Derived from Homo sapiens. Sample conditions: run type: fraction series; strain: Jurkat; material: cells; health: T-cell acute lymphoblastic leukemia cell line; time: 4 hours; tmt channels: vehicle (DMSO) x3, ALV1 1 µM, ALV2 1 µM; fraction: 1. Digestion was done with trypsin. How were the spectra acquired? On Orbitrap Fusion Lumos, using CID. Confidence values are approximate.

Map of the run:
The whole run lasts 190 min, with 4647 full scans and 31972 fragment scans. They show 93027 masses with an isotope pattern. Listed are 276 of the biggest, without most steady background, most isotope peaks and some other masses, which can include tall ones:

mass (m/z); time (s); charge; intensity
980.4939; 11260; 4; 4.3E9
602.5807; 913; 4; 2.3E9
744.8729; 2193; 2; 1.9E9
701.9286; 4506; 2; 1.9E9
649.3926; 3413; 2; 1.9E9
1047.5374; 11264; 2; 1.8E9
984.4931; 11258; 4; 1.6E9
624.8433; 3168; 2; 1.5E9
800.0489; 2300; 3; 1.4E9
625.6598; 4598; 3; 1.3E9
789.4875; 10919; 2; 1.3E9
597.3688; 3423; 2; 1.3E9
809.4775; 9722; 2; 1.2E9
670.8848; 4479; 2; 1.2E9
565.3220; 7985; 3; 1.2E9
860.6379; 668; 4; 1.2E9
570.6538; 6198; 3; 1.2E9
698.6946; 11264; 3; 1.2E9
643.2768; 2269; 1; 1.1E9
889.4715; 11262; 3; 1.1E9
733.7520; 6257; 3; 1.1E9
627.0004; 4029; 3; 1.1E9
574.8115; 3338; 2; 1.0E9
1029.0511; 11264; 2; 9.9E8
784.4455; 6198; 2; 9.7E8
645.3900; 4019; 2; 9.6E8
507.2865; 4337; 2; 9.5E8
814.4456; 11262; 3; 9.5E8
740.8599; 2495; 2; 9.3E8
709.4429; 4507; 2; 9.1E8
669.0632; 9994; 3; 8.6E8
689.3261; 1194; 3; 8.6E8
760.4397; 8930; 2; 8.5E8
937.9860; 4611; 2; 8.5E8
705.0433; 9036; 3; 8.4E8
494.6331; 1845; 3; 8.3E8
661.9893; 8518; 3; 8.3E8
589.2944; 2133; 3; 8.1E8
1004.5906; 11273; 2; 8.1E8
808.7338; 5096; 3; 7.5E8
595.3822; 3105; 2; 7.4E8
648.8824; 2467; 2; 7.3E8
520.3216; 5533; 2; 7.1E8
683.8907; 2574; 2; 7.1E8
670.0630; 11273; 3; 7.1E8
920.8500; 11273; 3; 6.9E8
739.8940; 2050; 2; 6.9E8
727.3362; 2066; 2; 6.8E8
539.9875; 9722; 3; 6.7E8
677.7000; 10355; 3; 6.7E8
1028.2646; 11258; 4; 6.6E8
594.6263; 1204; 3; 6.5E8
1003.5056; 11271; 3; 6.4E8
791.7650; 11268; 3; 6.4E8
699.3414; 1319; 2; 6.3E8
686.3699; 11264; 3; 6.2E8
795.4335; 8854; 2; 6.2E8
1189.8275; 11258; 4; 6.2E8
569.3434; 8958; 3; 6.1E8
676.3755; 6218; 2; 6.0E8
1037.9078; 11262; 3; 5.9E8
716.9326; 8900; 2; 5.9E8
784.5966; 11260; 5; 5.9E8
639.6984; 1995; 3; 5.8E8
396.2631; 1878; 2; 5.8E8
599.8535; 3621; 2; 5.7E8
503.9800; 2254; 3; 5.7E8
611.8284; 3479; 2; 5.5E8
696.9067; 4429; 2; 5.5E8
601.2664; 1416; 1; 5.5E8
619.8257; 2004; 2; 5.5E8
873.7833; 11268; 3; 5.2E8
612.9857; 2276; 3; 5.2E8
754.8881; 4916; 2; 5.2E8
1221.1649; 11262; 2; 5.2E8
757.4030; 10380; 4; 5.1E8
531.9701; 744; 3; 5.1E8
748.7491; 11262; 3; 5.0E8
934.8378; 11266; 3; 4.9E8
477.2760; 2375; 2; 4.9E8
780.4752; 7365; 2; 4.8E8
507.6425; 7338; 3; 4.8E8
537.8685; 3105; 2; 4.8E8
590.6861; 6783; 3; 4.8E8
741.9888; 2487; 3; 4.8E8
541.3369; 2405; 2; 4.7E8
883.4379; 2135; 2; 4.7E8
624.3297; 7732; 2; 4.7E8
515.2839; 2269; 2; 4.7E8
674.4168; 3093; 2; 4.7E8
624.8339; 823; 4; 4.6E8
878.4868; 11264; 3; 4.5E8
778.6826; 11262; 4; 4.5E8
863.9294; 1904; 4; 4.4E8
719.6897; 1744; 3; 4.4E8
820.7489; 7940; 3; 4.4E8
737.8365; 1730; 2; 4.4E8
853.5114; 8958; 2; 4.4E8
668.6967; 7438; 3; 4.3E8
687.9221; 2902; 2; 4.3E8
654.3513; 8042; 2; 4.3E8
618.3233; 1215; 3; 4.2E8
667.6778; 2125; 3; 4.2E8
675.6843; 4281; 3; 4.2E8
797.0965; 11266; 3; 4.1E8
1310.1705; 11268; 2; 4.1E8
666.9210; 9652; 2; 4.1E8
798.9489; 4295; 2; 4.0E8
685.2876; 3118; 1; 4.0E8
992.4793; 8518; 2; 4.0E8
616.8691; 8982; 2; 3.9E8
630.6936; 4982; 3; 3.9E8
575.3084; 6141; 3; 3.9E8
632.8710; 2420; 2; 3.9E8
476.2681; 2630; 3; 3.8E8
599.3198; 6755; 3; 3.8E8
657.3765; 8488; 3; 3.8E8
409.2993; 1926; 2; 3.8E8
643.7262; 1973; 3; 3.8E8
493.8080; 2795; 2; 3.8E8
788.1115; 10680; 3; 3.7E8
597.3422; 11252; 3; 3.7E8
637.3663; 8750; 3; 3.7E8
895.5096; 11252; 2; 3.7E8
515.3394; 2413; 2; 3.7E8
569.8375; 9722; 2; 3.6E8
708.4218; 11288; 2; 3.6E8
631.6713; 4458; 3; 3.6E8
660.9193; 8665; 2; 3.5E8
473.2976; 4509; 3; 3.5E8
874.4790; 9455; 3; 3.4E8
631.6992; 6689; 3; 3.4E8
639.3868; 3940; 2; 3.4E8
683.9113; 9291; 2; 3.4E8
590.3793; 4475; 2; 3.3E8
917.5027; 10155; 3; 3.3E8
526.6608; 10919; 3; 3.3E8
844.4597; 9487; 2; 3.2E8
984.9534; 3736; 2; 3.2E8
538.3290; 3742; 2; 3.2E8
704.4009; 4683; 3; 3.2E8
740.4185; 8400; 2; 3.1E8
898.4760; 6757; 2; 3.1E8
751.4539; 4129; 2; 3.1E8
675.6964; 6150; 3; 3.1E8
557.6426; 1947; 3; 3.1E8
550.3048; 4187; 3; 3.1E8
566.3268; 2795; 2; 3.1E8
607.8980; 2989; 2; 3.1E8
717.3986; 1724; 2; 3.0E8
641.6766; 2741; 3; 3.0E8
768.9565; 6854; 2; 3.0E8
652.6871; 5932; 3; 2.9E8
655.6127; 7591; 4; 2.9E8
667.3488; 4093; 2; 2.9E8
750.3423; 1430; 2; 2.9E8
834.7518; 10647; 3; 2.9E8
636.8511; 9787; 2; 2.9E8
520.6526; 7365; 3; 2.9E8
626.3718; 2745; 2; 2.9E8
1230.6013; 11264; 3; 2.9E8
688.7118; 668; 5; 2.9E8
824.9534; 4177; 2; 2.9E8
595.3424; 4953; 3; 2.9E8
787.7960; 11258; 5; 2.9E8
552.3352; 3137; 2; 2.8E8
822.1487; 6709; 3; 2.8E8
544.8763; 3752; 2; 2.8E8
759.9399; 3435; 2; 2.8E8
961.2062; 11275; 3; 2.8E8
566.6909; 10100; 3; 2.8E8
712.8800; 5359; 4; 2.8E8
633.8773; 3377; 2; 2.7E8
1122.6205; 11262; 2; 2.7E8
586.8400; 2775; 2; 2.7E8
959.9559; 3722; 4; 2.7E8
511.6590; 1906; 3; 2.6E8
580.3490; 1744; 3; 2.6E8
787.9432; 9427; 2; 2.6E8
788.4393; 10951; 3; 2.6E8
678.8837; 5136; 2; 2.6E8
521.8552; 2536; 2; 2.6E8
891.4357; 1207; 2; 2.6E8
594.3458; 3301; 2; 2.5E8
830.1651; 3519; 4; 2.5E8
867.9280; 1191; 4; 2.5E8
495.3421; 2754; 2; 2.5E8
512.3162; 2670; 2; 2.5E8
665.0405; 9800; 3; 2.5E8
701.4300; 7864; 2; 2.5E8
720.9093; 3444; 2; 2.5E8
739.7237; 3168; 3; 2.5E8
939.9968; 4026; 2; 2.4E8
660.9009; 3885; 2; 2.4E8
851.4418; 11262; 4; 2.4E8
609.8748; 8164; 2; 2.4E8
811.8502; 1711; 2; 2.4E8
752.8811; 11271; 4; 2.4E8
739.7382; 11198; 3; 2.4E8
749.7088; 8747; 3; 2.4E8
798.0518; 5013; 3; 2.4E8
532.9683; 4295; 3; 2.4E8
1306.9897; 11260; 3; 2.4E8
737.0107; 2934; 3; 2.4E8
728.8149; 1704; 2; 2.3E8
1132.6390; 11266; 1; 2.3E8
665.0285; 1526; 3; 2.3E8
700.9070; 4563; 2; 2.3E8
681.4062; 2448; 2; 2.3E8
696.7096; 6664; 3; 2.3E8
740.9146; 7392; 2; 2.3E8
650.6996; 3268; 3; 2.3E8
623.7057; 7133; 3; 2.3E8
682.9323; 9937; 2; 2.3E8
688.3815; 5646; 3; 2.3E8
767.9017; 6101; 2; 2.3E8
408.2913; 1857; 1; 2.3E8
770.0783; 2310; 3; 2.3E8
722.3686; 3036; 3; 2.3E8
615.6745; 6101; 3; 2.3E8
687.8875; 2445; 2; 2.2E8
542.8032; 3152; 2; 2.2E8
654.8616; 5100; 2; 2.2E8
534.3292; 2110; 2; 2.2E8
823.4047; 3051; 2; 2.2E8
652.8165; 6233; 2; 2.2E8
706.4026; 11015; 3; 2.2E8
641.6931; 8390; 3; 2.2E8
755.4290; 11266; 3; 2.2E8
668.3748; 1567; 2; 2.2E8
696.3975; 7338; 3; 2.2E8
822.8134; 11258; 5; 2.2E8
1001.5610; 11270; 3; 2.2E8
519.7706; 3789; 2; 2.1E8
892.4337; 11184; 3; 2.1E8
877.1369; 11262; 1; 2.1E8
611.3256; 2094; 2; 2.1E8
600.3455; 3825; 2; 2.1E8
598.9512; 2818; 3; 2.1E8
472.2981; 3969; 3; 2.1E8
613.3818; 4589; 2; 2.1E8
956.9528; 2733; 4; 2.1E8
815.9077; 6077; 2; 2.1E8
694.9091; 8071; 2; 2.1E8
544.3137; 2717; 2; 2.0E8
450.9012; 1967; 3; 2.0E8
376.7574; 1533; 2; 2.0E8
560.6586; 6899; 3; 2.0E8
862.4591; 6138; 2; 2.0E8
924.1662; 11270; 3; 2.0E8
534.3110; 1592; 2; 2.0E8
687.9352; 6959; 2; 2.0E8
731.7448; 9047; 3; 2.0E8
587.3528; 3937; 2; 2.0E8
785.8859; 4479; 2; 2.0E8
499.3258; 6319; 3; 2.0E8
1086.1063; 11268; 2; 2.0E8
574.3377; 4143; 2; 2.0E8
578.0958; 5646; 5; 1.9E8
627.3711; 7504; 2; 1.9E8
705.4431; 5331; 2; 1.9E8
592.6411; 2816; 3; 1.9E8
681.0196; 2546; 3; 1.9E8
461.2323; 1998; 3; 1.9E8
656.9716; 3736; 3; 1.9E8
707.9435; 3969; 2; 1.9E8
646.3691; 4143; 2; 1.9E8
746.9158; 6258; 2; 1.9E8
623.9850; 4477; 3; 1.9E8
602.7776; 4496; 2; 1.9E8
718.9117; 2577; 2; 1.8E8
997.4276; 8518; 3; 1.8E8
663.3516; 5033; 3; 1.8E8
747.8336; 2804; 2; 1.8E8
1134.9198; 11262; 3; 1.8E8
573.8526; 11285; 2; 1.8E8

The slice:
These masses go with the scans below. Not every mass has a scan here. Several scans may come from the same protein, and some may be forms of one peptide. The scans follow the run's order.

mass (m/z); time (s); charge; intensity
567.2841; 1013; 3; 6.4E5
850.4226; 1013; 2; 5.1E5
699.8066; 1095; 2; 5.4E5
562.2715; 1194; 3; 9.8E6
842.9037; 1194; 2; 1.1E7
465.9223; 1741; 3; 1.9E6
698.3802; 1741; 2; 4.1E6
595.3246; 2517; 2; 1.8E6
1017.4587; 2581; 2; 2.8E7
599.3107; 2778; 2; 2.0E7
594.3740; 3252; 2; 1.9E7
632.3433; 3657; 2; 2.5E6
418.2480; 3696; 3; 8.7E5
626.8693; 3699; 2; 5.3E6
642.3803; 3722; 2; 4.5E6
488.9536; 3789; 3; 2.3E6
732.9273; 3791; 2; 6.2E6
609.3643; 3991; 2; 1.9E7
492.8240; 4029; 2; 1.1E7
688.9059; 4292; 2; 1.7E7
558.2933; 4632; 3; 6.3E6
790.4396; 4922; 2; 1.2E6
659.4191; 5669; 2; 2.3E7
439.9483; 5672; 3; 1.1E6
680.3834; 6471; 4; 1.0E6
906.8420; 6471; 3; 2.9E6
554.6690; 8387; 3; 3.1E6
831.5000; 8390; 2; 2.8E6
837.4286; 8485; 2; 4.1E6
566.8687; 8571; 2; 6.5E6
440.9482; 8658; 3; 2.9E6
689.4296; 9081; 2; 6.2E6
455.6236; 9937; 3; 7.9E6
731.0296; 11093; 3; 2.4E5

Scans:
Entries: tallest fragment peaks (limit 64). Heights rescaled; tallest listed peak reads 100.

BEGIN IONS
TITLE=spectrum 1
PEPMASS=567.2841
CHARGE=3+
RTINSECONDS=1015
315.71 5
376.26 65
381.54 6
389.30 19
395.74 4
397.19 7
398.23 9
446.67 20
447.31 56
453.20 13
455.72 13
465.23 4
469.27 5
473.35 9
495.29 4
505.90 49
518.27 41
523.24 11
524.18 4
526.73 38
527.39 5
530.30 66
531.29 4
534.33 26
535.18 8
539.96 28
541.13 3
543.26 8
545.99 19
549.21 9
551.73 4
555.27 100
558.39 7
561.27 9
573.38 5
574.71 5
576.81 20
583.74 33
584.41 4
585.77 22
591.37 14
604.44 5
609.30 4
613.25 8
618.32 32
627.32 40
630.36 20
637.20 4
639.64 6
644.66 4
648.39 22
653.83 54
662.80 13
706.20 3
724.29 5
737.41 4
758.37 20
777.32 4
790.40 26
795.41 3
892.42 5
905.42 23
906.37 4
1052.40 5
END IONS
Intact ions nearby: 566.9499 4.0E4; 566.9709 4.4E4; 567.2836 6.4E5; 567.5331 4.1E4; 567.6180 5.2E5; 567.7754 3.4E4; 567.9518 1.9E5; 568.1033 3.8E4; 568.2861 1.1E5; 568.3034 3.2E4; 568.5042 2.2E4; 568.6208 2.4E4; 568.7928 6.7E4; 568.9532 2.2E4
Top hit: [+229.1629]-DGQPYDM[+15.9949]GGSAK[+229.1629]
Conf.: high, 99%
Protein: ATP-dependent DNA helicase Q5 (RECQL5, O94762)
Fragment matches:
ion	m/z
b3+	530.30
y1+	376.26
y2+	447.31
b4+	627.32
y3+	534.33
b5+	790.40
b6+	905.42
y5+	648.39
y9++	585.77
y5-H2O+	630.36
y4+	591.37
y7++	455.72
y6++	398.23
precursor-H2O+++	561.27
y7-H2O+	892.42
b4-H2O+	609.30
b3+ M+1	531.29
y6+	795.41

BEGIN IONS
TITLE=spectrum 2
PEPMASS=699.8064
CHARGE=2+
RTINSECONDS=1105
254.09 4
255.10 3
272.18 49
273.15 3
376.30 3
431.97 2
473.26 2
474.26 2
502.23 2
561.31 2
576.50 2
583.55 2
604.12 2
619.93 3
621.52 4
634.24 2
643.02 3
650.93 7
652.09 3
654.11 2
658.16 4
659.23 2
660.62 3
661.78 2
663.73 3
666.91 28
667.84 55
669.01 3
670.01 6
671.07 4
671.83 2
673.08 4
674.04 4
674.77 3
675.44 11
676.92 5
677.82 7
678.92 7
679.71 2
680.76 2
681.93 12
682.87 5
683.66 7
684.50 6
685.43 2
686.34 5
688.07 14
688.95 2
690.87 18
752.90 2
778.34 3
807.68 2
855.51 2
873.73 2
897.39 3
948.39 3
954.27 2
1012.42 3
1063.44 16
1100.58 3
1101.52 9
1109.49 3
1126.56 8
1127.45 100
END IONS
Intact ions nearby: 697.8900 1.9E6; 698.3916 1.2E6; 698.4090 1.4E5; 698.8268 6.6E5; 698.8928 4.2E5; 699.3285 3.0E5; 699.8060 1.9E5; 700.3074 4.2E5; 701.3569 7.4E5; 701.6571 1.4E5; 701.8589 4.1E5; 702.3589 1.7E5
Top hit: [+229.1629]-M[+15.9949]EDFEDDPR
Conf.: high, 98%
Protein: WD repeat-containing protein 13 (WDR13, Q9H1Z4)
Fragment matches:
ion	m/z
b7+	1127.45
b7-CH4SO+	1063.44
b6+	1012.42
b5+	897.39
y6+	778.34
y4+	502.23

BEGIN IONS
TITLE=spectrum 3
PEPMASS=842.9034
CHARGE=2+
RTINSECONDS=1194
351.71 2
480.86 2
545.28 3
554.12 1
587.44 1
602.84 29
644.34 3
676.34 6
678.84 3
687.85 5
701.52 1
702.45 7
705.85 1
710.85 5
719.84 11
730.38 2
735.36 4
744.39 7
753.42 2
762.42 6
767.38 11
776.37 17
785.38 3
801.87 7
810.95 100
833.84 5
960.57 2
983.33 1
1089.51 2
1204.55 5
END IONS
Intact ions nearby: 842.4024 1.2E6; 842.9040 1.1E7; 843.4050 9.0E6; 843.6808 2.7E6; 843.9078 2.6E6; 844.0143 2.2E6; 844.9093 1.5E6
Top hit: [+229.1629]-K[+229.1629]DEEEDM[+15.9949]SLD
Conf.: high, 99%
Protein: Proteasomal ubiquitin receptor ADRM1 (ADRM1, Q16186)
Fragment matches:
ion	m/z
b9++	776.37
b8++	719.84
b9-H2O++	767.38
b2+	702.45
b7++	676.34
b8-H2O++	710.85
b5++	545.28
b4+	960.57
b1+	587.44
y8+	983.33

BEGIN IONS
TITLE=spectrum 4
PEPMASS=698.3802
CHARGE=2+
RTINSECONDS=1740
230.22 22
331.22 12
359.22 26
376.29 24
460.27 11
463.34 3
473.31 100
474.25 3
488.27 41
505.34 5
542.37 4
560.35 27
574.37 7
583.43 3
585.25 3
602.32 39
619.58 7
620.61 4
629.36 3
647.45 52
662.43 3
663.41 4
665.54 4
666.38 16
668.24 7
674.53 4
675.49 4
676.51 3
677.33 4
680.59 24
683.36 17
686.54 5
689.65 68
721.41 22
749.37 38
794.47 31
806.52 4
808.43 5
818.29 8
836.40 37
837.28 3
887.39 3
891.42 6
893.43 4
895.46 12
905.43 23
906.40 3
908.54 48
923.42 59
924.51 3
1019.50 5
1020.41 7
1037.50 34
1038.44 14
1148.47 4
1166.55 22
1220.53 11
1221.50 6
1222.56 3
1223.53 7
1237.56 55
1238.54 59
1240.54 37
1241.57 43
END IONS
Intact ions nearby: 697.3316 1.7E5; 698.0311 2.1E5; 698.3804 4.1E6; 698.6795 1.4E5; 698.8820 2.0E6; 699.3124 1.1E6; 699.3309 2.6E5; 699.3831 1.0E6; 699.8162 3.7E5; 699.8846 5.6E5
Top hit: [+229.1629]-EENFSSPK[+229.1629]
Conf.: high, 99%
Protein: Structural maintenance of chromosomes protein 6 (SMC6, Q96SB8)
Fragment matches:
ion	m/z
b6+	923.42
y6+	908.54
b2+	488.27
b3+	602.32
b4+	749.37
b5+	836.40
y5+	794.47
y3+	560.35
b1+	359.22
y1+	376.29
b6-H2O+	905.43
a6+	895.46
a1+	331.22
a2+	460.27
y7-H2O+	1019.50
a5+	808.43
y3-H2O+	542.37
y4-H2O+	629.36
b6-NH3+	906.40

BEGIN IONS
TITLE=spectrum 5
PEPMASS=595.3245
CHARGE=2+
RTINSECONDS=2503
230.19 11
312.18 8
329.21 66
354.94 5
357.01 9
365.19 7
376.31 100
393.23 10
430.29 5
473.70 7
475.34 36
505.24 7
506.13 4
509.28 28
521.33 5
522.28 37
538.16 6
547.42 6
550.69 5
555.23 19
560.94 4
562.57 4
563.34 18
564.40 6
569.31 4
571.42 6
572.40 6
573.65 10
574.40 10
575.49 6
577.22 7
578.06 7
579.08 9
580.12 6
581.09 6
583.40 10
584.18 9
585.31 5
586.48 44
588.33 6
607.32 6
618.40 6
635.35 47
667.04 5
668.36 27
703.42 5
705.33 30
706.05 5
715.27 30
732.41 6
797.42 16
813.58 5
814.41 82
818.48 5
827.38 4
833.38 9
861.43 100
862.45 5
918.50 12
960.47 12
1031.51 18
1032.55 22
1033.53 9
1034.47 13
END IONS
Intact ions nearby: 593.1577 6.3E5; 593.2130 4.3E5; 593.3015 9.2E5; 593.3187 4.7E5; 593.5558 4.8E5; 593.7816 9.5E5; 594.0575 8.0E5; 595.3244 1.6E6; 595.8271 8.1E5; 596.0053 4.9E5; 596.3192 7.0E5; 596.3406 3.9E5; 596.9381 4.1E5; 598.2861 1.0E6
Top hit: [+229.1629]-YEIPEGPR
Conf.: high, 99%
Protein: BRCA1-associated RING domain protein 1 (BARD1, Q99728)
Fragment matches:
ion	m/z
b5+	861.43
b3+	635.35
b2+	522.28
y6+	668.36
y7+	797.42
b6+	918.50
b1+	393.23
b4+	732.41
b5+ M+1	862.45

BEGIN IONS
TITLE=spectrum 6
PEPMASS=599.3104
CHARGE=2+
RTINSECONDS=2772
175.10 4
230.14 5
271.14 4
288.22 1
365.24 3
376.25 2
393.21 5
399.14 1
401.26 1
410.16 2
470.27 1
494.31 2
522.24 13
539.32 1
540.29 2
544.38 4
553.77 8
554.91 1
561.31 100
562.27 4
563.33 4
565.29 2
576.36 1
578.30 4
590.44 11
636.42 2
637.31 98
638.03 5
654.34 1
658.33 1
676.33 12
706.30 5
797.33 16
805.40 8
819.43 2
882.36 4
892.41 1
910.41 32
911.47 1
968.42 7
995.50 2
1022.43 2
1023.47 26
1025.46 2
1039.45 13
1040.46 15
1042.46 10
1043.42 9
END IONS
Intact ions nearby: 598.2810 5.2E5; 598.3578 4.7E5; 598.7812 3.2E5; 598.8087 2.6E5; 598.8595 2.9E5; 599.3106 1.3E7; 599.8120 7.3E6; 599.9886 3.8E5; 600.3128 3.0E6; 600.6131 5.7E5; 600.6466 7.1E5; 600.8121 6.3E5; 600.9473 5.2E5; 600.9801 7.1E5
Top hit: [+229.1629]-YEDC[+57.0215]LIR
Conf.: high, 99%
Protein: Symplekin (SYMPK, Q92797)
Fragment matches:
ion	m/z
y4+	561.31
b3+	637.31
b5+	910.41
b6+	1023.47
b4+	797.33
y5+	676.33
y6+	805.40
a1+	365.24
a6+	995.50
y5-H2O+	658.33
b5-H2O+	892.41

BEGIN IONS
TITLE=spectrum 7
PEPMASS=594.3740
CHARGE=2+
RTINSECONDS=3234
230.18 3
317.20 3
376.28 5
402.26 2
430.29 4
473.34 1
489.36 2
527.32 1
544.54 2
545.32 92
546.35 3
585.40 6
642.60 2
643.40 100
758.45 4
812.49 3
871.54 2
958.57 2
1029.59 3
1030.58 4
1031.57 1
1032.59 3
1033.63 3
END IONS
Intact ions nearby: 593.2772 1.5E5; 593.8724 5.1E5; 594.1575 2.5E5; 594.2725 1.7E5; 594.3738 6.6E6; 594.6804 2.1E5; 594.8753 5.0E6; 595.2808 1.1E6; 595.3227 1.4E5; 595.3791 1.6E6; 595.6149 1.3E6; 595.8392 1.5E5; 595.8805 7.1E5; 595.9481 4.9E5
Top hit: [+229.1629]-SIDPGLK[+229.1629]
Conf.: medium, 75%
Competing matches: [+229.1629]-SLDPGLK[+229.1629] (very low, 20%)
Protein: Condensin complex subunit 1 (NCAPD2, Q15021) (or a close relative)
Fragment matches, assuming the first:
ion	m/z
b3+	545.32
y1+	376.28
y5+	758.45
b2+	430.29
b1+	317.20
b6+	812.49
y6+	871.54
y2+	489.36
b3-H2O+	527.32

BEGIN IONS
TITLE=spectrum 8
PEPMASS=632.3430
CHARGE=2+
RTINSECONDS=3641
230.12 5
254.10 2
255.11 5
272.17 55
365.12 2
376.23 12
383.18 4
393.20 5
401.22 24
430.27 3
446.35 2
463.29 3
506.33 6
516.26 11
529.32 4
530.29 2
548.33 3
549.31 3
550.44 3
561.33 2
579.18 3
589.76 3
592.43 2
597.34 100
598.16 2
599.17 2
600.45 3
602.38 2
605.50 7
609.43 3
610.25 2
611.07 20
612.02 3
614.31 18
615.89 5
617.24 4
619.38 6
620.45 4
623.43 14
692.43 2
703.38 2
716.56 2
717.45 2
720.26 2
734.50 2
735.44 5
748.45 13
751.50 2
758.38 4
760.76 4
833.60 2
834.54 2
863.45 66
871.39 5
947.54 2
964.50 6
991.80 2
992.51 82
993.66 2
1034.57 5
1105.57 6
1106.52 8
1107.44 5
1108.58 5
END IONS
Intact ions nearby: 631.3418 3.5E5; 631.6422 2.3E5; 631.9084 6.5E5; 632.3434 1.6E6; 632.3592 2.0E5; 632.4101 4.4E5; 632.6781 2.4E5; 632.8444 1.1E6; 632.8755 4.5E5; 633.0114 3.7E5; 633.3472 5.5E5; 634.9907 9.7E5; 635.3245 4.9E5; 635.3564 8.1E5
Top hit: [+229.1629]-YLLEDEPR
Conf.: high, 98%
Protein: RPA-related protein RADX (RADX, Q6NSI4)
Fragment matches:
ion	m/z
b6+	992.51
b5+	863.45
y2+	272.17
y3+	401.22
b4+	748.45
y4+	516.26
b2+	506.33
y6+	758.38

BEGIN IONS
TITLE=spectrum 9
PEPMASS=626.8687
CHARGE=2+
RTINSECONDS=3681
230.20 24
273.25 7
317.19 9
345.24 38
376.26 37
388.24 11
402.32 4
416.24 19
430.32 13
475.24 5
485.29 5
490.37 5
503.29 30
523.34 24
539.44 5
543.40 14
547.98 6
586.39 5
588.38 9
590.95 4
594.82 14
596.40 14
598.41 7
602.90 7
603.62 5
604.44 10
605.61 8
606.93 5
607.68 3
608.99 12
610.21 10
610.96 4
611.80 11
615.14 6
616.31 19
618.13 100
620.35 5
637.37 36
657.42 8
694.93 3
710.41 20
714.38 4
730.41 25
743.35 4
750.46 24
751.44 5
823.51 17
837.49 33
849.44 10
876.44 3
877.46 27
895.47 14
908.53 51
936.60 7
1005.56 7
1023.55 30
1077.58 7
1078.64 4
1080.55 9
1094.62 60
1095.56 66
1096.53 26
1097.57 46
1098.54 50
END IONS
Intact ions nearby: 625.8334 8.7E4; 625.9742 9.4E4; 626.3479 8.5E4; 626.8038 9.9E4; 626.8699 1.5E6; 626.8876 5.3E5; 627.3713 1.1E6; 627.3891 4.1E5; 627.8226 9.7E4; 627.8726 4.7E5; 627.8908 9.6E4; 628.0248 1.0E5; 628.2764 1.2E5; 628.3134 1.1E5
Top hit: [+229.1629]-DASINFK[+229.1629]
Conf.: high, 99%
Protein: Integrator complex subunit 1 (INTS1, Q8N201)
Fragment matches:
ion	m/z
y6+	908.53
y1+	376.26
y3+	637.37
y5+	837.49
b3+	503.29
b6+	877.46
b5+	730.41
y2+	523.34
y4+	750.46
b2+	416.24
a2+	388.24
a1+	317.19
y3-NH3+	620.35

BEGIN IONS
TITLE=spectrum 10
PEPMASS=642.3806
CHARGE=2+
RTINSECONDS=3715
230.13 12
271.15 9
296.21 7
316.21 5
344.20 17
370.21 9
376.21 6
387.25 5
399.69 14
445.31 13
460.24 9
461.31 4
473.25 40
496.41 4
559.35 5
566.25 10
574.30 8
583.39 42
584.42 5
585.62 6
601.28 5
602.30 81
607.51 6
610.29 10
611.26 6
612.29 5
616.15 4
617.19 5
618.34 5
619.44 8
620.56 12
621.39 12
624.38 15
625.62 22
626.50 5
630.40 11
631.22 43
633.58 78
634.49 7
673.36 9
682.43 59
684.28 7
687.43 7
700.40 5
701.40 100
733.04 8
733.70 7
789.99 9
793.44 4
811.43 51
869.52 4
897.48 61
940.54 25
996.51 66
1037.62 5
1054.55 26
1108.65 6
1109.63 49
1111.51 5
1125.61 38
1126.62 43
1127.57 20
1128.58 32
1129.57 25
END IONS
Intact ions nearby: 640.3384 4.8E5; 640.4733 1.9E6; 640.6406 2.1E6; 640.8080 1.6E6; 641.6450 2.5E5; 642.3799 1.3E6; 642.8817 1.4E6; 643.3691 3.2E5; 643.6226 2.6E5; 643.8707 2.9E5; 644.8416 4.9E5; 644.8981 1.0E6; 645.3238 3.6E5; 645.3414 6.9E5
Top hit: [+229.1629]-NEEVPVVIR
Conf.: high, 99%
Protein: Centrosomal protein of 152 kDa (CEP152, O94986)
Fragment matches:
ion	m/z
b3+	602.30
b6+	897.48
y6+	682.43
b8+	1109.63
y5+	583.39
b2+	473.25
y8+	940.54
b1+	344.20
a3+	574.30
a1+	316.21

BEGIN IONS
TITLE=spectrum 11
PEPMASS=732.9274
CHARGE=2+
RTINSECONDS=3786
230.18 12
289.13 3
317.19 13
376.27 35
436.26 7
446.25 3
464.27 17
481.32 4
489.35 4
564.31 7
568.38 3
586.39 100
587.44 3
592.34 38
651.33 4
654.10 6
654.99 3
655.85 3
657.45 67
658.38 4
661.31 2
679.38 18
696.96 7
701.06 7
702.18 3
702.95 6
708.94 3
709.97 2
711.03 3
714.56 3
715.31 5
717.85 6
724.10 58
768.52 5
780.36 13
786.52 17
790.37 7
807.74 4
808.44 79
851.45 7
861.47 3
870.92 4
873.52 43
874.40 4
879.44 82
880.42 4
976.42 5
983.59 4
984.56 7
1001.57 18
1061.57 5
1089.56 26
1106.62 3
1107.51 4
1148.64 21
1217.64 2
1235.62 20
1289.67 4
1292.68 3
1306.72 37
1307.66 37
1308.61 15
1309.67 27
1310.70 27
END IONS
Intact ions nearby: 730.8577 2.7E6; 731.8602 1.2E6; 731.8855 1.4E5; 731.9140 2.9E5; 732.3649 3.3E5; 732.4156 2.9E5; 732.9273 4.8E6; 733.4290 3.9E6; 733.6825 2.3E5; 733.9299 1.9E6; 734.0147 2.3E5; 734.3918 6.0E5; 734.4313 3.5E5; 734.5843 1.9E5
Top hit: [+229.1629]-SFQSEAPLK[+229.1629]
Conf.: high, 99%
Protein: Centriolar coiled-coil protein of 110 kDa (CCP110, O43303)
Fragment matches:
ion	m/z
y3+	586.39
b6+	879.44
y4+	657.45
y6+	873.52
b3+	592.34
y1+	376.27
b8+	1089.56
y8+	1148.64
b4+	679.38
y7+	1001.57
b2+	464.27
y5+	786.52
b1+	317.19
a2+	436.26
b5-H2O+	790.37
y7-NH3+	984.56
a8+	1061.57
y2+	489.35
y7-H2O+	983.59
b2-H2O+	446.25

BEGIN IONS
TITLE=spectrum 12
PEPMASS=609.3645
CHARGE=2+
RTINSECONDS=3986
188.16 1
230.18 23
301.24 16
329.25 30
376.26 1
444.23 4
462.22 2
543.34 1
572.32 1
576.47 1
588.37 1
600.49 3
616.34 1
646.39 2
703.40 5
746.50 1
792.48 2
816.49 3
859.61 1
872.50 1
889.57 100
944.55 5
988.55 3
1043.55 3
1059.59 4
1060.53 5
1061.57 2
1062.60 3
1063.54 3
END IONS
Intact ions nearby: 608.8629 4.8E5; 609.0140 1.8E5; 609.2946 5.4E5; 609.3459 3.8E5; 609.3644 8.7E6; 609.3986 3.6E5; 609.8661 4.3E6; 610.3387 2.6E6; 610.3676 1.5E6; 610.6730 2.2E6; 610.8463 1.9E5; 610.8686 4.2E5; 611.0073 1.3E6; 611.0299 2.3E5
Top hit: [+229.1629]-VPGYGLQVR
Conf.: high, 99%
Protein: Pre-mRNA-splicing factor CWC25 homolog (CWC25, Q9NXE8)
Fragment matches:
ion	m/z
b1+	329.25
tag ion	230.18
b7+	944.55
b5+	703.40
b6+	816.49
b4+	646.39

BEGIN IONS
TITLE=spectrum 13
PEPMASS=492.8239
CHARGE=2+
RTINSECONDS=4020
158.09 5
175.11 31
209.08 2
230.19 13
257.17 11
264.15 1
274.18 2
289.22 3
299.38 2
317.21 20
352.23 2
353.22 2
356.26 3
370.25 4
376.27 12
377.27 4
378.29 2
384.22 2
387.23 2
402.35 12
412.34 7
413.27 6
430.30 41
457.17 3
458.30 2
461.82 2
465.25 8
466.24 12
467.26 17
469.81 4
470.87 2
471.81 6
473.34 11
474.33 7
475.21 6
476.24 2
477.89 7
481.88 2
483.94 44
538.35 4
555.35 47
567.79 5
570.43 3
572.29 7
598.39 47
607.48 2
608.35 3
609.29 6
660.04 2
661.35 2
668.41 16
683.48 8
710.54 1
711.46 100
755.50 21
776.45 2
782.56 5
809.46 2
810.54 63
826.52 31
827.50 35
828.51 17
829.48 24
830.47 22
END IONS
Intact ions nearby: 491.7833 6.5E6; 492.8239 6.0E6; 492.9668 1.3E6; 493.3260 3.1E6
Top hit: [+229.1629]-SIPALVR
Conf.: medium, 65%
Competing matches: [+229.1629]-SLPAIVR (very low, 35%)
Protein: Condensin-2 complex subunit D3 (NCAPD3, P42695) (or a close relative)
Fragment matches, assuming the first:
ion	m/z
b5+	711.46
b6+	810.54
y5+	555.35
b4+	598.39
b2+	430.30
b1+	317.21
y2-NH3+	257.17
a5+	683.48
y1-NH3+	158.09
y3-NH3+	370.25
y5-NH3+	538.35
a1+	289.22
y4+	458.30

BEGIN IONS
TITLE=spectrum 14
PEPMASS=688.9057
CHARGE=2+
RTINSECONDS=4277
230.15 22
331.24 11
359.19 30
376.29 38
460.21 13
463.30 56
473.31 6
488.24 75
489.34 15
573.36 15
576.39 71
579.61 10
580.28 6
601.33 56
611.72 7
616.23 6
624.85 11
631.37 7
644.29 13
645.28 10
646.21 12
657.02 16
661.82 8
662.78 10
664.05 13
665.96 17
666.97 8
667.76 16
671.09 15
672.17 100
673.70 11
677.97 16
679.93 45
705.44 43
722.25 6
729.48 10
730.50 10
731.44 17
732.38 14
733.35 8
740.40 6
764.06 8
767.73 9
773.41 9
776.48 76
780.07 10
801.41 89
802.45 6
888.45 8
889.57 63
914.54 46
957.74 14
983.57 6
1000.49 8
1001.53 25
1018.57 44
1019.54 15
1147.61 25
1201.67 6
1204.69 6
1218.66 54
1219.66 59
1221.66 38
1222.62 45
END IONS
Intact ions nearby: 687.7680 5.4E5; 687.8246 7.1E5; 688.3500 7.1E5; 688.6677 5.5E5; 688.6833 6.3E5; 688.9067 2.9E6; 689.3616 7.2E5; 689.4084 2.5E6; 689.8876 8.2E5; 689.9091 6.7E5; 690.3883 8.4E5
Top hit: [+229.1629]-EELAELSK[+229.1629]
Conf.: high, 99%
Protein: Tetratricopeptide repeat protein 19, mitochondrial (TTC19, Q6DKK2)
Fragment matches:
ion	m/z
b5+	801.41
y5+	776.48
b2+	488.24
y3+	576.39
y6+	889.57
b3+	601.33
y2+	463.30
b6+	914.54
precursor-H2O++	679.93
y7+	1018.57
y4+	705.44
y1+	376.29
b7+	1001.53
a3+	573.36

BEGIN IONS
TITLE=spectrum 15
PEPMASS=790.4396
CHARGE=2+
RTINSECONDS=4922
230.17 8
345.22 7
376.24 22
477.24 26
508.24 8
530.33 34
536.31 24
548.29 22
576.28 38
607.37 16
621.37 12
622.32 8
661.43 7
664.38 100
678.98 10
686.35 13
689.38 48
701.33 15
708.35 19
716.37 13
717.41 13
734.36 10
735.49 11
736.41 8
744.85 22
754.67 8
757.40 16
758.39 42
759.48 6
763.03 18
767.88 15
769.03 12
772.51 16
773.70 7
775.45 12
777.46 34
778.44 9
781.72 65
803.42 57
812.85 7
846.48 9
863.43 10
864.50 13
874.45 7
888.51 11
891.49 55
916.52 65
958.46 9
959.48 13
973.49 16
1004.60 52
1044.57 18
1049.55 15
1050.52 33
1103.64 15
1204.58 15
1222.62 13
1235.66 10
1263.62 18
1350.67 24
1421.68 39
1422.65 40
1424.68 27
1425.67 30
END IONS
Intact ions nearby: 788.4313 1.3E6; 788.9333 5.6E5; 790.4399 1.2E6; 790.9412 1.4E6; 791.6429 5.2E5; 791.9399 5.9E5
Top hit: [+229.1629]-SC[+57.0215]VLNIGAC[+57.0215]K[+229.1629]
Conf.: high, 99%
Protein: Peptidyl-prolyl cis-trans isomerase D (PPID, Q08752)
Fragment matches:
ion	m/z
y4+	664.38
b6+	916.52
b5+	803.42
y6+	891.49
y7+	1004.60
b4+	689.38
y5+	777.46
b2+	477.24
y2+	536.31
a3+	548.29
b8+	1044.57
y3+	607.37
y8+	1103.64
b9+	1204.58
a5+	775.45
tag ion	230.17
y6-NH3+	874.45

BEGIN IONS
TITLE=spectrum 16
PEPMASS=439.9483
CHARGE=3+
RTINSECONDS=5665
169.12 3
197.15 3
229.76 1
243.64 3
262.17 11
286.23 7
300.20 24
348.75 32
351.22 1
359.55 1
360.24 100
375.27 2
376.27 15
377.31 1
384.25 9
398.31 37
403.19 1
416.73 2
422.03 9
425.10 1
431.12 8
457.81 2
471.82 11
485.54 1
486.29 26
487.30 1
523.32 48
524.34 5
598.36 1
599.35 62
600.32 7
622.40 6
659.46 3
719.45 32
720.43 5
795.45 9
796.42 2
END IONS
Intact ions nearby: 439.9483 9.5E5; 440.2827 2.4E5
Top hit: [+229.1629]-QQLPVFK[+229.1629]
Conf.: fairly high, 90%
Competing matches: [+229.1629]-QQIPVFK[+229.1629] (very low, 5%)
Protein: ATP-dependent RNA helicase DHX29 (DHX29, Q7Z478) (or a close relative)
Fragment matches, assuming the first:
ion	m/z
y4++	360.24
b3+	599.35
y2+	523.32
y4+	719.45
b2+	486.29
y1+	376.27
y2++	262.17
y3+	622.40

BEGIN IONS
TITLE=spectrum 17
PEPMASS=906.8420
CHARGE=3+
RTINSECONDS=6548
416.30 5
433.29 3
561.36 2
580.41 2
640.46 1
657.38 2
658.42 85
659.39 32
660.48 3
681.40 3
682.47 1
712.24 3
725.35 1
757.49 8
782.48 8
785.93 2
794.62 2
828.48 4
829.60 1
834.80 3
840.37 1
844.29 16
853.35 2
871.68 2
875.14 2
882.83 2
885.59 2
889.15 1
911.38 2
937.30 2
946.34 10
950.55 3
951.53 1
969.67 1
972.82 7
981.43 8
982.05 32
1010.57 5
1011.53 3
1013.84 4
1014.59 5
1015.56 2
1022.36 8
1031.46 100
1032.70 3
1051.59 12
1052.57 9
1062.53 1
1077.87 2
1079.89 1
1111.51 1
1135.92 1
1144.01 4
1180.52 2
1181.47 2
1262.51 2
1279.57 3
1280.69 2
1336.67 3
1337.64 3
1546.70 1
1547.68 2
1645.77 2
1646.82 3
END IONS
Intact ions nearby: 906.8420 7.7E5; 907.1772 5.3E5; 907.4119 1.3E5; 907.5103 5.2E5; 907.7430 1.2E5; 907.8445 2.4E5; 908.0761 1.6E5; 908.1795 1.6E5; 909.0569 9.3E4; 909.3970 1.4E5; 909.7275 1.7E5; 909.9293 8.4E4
Top hit: [+229.1629]-SVPPATPATPTSPATVDAAVPGAGK[+229.1629]
Conf.: fairly high, 90%
Protein: Phostensin (PPP1R18, Q6NYC8)
Fragment matches:
ion	m/z
y5+	658.42
b9+	1051.59
b9+ M+1	1052.57
b6+	782.48
y6+	757.49
y20-H2O++	1010.57
y9+	1014.59
y2+	433.29
b5+	681.40
b8+	950.55
y4+	561.36
y15++	785.93

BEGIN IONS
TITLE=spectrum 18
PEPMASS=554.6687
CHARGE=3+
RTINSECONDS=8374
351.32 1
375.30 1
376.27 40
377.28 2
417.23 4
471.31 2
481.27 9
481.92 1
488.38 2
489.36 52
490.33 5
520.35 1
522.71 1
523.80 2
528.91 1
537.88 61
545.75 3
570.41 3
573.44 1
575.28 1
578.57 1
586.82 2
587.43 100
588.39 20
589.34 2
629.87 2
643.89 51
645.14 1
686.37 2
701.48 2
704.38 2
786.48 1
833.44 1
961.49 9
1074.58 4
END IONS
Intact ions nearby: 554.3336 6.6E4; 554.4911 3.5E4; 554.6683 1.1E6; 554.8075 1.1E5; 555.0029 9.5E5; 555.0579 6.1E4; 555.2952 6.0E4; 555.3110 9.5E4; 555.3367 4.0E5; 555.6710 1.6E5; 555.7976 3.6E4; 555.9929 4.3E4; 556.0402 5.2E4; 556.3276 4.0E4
Top hit: [+229.1629]-TIMEEQLVLK[+229.1629]
Conf.: high, 99%
Protein: Complex I assembly factor ACAD9, mitochondrial (ACAD9, Q9H845)
Fragment matches:
ion	m/z
y2+	489.36
y1+	376.27
b6+	961.49
b7+	1074.58
y6-NH3++	471.31
b4-H2O+	686.37
b4+	704.38
b5+	833.44

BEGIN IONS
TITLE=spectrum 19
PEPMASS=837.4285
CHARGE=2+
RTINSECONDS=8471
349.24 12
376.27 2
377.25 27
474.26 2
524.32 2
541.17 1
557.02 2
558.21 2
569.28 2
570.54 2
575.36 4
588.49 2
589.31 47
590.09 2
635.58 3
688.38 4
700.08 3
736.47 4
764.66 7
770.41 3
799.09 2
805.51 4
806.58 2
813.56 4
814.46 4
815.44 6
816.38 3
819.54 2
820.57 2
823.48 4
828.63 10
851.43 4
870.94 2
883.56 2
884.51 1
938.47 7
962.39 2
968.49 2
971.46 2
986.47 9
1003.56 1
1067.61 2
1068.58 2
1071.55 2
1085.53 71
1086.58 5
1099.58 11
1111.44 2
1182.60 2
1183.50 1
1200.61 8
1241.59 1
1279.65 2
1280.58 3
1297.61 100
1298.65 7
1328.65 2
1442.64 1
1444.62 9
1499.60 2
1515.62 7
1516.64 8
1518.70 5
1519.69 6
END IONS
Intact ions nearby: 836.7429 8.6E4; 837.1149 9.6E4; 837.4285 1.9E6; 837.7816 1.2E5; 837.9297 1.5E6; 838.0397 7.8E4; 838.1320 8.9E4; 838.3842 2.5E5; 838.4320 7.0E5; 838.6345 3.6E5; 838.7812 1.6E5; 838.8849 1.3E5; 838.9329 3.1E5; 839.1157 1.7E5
Top hit: [+229.1629]-FPDFSYITQNGR
Conf.: high, 99%
Protein: Integrator complex subunit 11 (INTS11, Q5TA45)
Fragment matches:
ion	m/z
y11+	1297.61
y9+	1085.53
b3+	589.31
b1+	377.25
a1+	349.24
b7+	1099.58
b6+	986.47
b8+	1200.61
y8+	938.47
y7+	851.43
y6+	688.38
y11-NH3+	1280.58
b9+	1328.65
y4+	474.26
b8-H2O+	1182.60
y11-H2O+	1279.65
b6-H2O+	968.49
y10-NH3+	1183.50

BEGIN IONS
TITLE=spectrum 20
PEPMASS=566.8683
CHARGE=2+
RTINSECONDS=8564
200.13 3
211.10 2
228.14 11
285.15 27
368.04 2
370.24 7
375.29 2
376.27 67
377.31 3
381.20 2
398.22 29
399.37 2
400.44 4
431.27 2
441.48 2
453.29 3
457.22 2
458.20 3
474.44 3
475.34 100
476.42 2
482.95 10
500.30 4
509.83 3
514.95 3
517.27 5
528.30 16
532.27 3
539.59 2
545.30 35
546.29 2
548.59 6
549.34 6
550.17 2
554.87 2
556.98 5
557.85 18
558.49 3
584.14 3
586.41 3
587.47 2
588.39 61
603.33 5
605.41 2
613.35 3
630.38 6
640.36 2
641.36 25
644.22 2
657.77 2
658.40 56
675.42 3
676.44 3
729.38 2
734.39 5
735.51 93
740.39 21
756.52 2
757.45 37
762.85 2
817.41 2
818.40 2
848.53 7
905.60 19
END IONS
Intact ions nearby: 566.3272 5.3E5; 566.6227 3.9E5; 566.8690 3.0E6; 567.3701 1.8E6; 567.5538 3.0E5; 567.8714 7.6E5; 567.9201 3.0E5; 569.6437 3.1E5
Top hit: NLGLFIVK[+229.1629]
Conf.: high, 98%
Protein: CCA tRNA nucleotidyltransferase 1, mitochondrial (TRNT1, Q96Q11)
Fragment matches:
ion	m/z
y2+	475.34
y4+	735.51
y1+	376.27
b6+	658.40
b7+	757.45
b5+	545.30
b3+	285.15
b6-NH3+	641.36
y6+	905.60
precursor-H2O++	557.85
b5-NH3+	528.30
b2+	228.14
y6++	453.29
y7++	509.83
b4-NH3+	381.20
b6-H2O+	640.36

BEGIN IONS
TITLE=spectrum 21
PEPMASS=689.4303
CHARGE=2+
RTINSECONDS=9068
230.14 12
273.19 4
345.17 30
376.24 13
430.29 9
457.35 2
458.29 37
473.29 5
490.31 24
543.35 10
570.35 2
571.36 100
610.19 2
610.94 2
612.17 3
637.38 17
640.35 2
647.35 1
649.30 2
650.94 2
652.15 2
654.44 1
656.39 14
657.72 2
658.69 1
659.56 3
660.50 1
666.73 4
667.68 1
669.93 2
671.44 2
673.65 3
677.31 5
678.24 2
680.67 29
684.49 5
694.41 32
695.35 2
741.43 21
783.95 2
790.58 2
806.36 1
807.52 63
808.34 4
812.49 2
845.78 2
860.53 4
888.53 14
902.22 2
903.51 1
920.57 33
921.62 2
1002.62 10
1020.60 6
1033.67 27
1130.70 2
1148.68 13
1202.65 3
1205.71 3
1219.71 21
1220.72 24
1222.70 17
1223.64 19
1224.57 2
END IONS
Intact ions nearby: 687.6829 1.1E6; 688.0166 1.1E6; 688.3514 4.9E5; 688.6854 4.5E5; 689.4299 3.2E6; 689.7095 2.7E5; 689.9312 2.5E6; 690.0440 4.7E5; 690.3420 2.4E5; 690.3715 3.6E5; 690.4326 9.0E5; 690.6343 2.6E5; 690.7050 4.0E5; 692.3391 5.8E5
Top hit: [+229.1629]-DLLLGFNK[+229.1629]
Conf.: high, 99%
Protein: Integral membrane protein 2A (ITM2A, O43736)
Fragment matches:
ion	m/z
b3+	571.36
y5+	807.52
b2+	458.29
y6+	920.57
y4+	694.41
y7+	1033.67
y2+	490.31
y3+	637.38
b6+	888.53
b7+	1002.62
a2+	430.29
y2-NH3+	473.29
a6+	860.53

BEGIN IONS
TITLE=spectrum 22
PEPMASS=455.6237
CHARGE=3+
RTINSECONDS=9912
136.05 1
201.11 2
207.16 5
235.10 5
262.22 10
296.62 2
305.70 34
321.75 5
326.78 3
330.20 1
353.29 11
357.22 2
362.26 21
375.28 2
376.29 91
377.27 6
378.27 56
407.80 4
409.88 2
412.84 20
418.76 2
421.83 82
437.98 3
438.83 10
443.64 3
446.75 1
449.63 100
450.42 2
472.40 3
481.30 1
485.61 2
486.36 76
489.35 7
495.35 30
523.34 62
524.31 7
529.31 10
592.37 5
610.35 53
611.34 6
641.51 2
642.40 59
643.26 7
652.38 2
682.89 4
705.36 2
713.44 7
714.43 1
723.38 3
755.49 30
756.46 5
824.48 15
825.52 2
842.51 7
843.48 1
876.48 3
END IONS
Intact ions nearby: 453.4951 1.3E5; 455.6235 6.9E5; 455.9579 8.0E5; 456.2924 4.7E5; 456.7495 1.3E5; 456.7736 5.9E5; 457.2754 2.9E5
Top hit: [+229.1629]-DALLLSFK[+229.1629]
Conf.: high, 98%
Protein: Cleavage and polyadenylation specificity factor subunit 1 (CPSF1, Q10570)
Fragment matches:
ion	m/z
precursor-H2O+++	449.63
y1+	376.29
y2+	523.34
b4+	642.40
y3+	610.35
y3++	305.70
b5+	755.49
b6-H2O+	824.48
b3+	529.31
b6+	842.51
y3-H2O+	592.37
y5++	418.76

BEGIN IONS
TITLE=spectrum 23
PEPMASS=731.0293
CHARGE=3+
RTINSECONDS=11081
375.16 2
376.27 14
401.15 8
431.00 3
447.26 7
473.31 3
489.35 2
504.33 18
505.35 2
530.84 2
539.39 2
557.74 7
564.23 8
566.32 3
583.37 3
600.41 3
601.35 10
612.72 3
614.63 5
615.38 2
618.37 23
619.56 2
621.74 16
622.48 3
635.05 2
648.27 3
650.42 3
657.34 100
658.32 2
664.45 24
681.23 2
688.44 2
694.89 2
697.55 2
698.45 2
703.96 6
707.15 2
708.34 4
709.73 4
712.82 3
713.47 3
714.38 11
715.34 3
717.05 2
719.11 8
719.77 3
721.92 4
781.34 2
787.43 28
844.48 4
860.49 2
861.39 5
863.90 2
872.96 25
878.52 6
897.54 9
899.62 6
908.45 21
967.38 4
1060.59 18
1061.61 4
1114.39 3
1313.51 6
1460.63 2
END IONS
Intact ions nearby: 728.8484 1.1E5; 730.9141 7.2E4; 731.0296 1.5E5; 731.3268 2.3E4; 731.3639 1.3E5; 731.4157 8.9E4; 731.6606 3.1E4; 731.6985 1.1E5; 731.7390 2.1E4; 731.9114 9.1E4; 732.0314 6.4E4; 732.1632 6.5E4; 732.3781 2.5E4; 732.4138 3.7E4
Top hit: [+229.1629]-FC[+57.0215]EDWM[+15.9949]QAFLNGAK[+229.1629]
Conf.: high, 99%
Protein: Protein Njmu-R1 (C17orf75, Q9HAS0)
Fragment matches:
ion	m/z
y4+	618.37
y3+	504.33
y8-NH3+	1060.59
y1+	376.27
y4-NH3+	601.35
b8+	1313.51
y6+	878.52
b5+	967.38
y8-NH3+ M+1	1061.61
b3-H2O+	648.27
b9+	1460.63
b4+	781.34

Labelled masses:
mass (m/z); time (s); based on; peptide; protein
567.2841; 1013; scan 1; [+229.1629]-DGQPYDM[+15.9949]GGSAK[+229.1629]; RECQL5
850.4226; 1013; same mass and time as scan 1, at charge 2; [+229.1629]-DGQPYDM[+15.9949]GGSAK[+229.1629]; RECQL5
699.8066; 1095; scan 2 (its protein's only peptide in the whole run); [+229.1629]-M[+15.9949]EDFEDDPR; WDR13 (rests on one peptide)
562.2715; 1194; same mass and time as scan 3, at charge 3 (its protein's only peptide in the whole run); [+229.1629]-K[+229.1629]DEEEDM[+15.9949]SLD; ADRM1 (rests on one peptide)
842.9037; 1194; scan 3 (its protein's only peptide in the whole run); [+229.1629]-K[+229.1629]DEEEDM[+15.9949]SLD; ADRM1 (rests on one peptide)
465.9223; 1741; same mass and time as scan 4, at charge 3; [+229.1629]-EENFSSPK[+229.1629]; SMC6
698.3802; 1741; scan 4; [+229.1629]-EENFSSPK[+229.1629]; SMC6
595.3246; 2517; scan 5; [+229.1629]-YEIPEGPR; BARD1
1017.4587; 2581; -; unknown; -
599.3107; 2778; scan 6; [+229.1629]-YEDC[+57.0215]LIR; SYMPK
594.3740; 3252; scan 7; [+229.1629]-SIDPGLK[+229.1629] (I or L uncertain); NCAPD2 (or a close relative)
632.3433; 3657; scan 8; [+229.1629]-YLLEDEPR; RADX
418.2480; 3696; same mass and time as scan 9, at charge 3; [+229.1629]-DASINFK[+229.1629]; INTS1
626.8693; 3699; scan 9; [+229.1629]-DASINFK[+229.1629]; INTS1
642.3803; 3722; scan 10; [+229.1629]-NEEVPVVIR; CEP152
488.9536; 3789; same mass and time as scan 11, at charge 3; [+229.1629]-SFQSEAPLK[+229.1629]; CCP110
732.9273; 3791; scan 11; [+229.1629]-SFQSEAPLK[+229.1629]; CCP110
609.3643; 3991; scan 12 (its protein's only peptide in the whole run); [+229.1629]-VPGYGLQVR; CWC25 (rests on one peptide)
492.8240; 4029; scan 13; [+229.1629]-SIPALVR (I or L uncertain); NCAPD3 (or a close relative)
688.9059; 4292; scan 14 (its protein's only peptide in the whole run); [+229.1629]-EELAELSK[+229.1629]; TTC19 (rests on one peptide)
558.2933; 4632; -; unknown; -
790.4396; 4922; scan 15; [+229.1629]-SC[+57.0215]VLNIGAC[+57.0215]K[+229.1629]; PPID
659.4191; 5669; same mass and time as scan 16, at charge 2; [+229.1629]-QQLPVFK[+229.1629]; DHX29 (or a close relative)
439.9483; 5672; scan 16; [+229.1629]-QQLPVFK[+229.1629]; DHX29 (or a close relative)
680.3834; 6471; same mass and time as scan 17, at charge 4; [+229.1629]-SVPPATPATPTSPATVDAAVPGAGK[+229.1629]; PPP1R18
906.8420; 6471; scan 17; [+229.1629]-SVPPATPATPTSPATVDAAVPGAGK[+229.1629]; PPP1R18
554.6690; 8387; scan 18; [+229.1629]-TIMEEQLVLK[+229.1629]; ACAD9
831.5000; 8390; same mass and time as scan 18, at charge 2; [+229.1629]-TIMEEQLVLK[+229.1629]; ACAD9
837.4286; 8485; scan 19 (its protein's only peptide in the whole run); [+229.1629]-FPDFSYITQNGR; INTS11 (rests on one peptide)
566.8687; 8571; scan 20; NLGLFIVK[+229.1629]; TRNT1
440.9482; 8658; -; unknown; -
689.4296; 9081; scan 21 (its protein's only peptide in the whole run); [+229.1629]-DLLLGFNK[+229.1629]; ITM2A (rests on one peptide)
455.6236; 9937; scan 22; [+229.1629]-DALLLSFK[+229.1629]; CPSF1
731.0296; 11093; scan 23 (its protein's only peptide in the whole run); [+229.1629]-FC[+57.0215]EDWM[+15.9949]QAFLNGAK[+229.1629]; C17orf75 (rests on one peptide)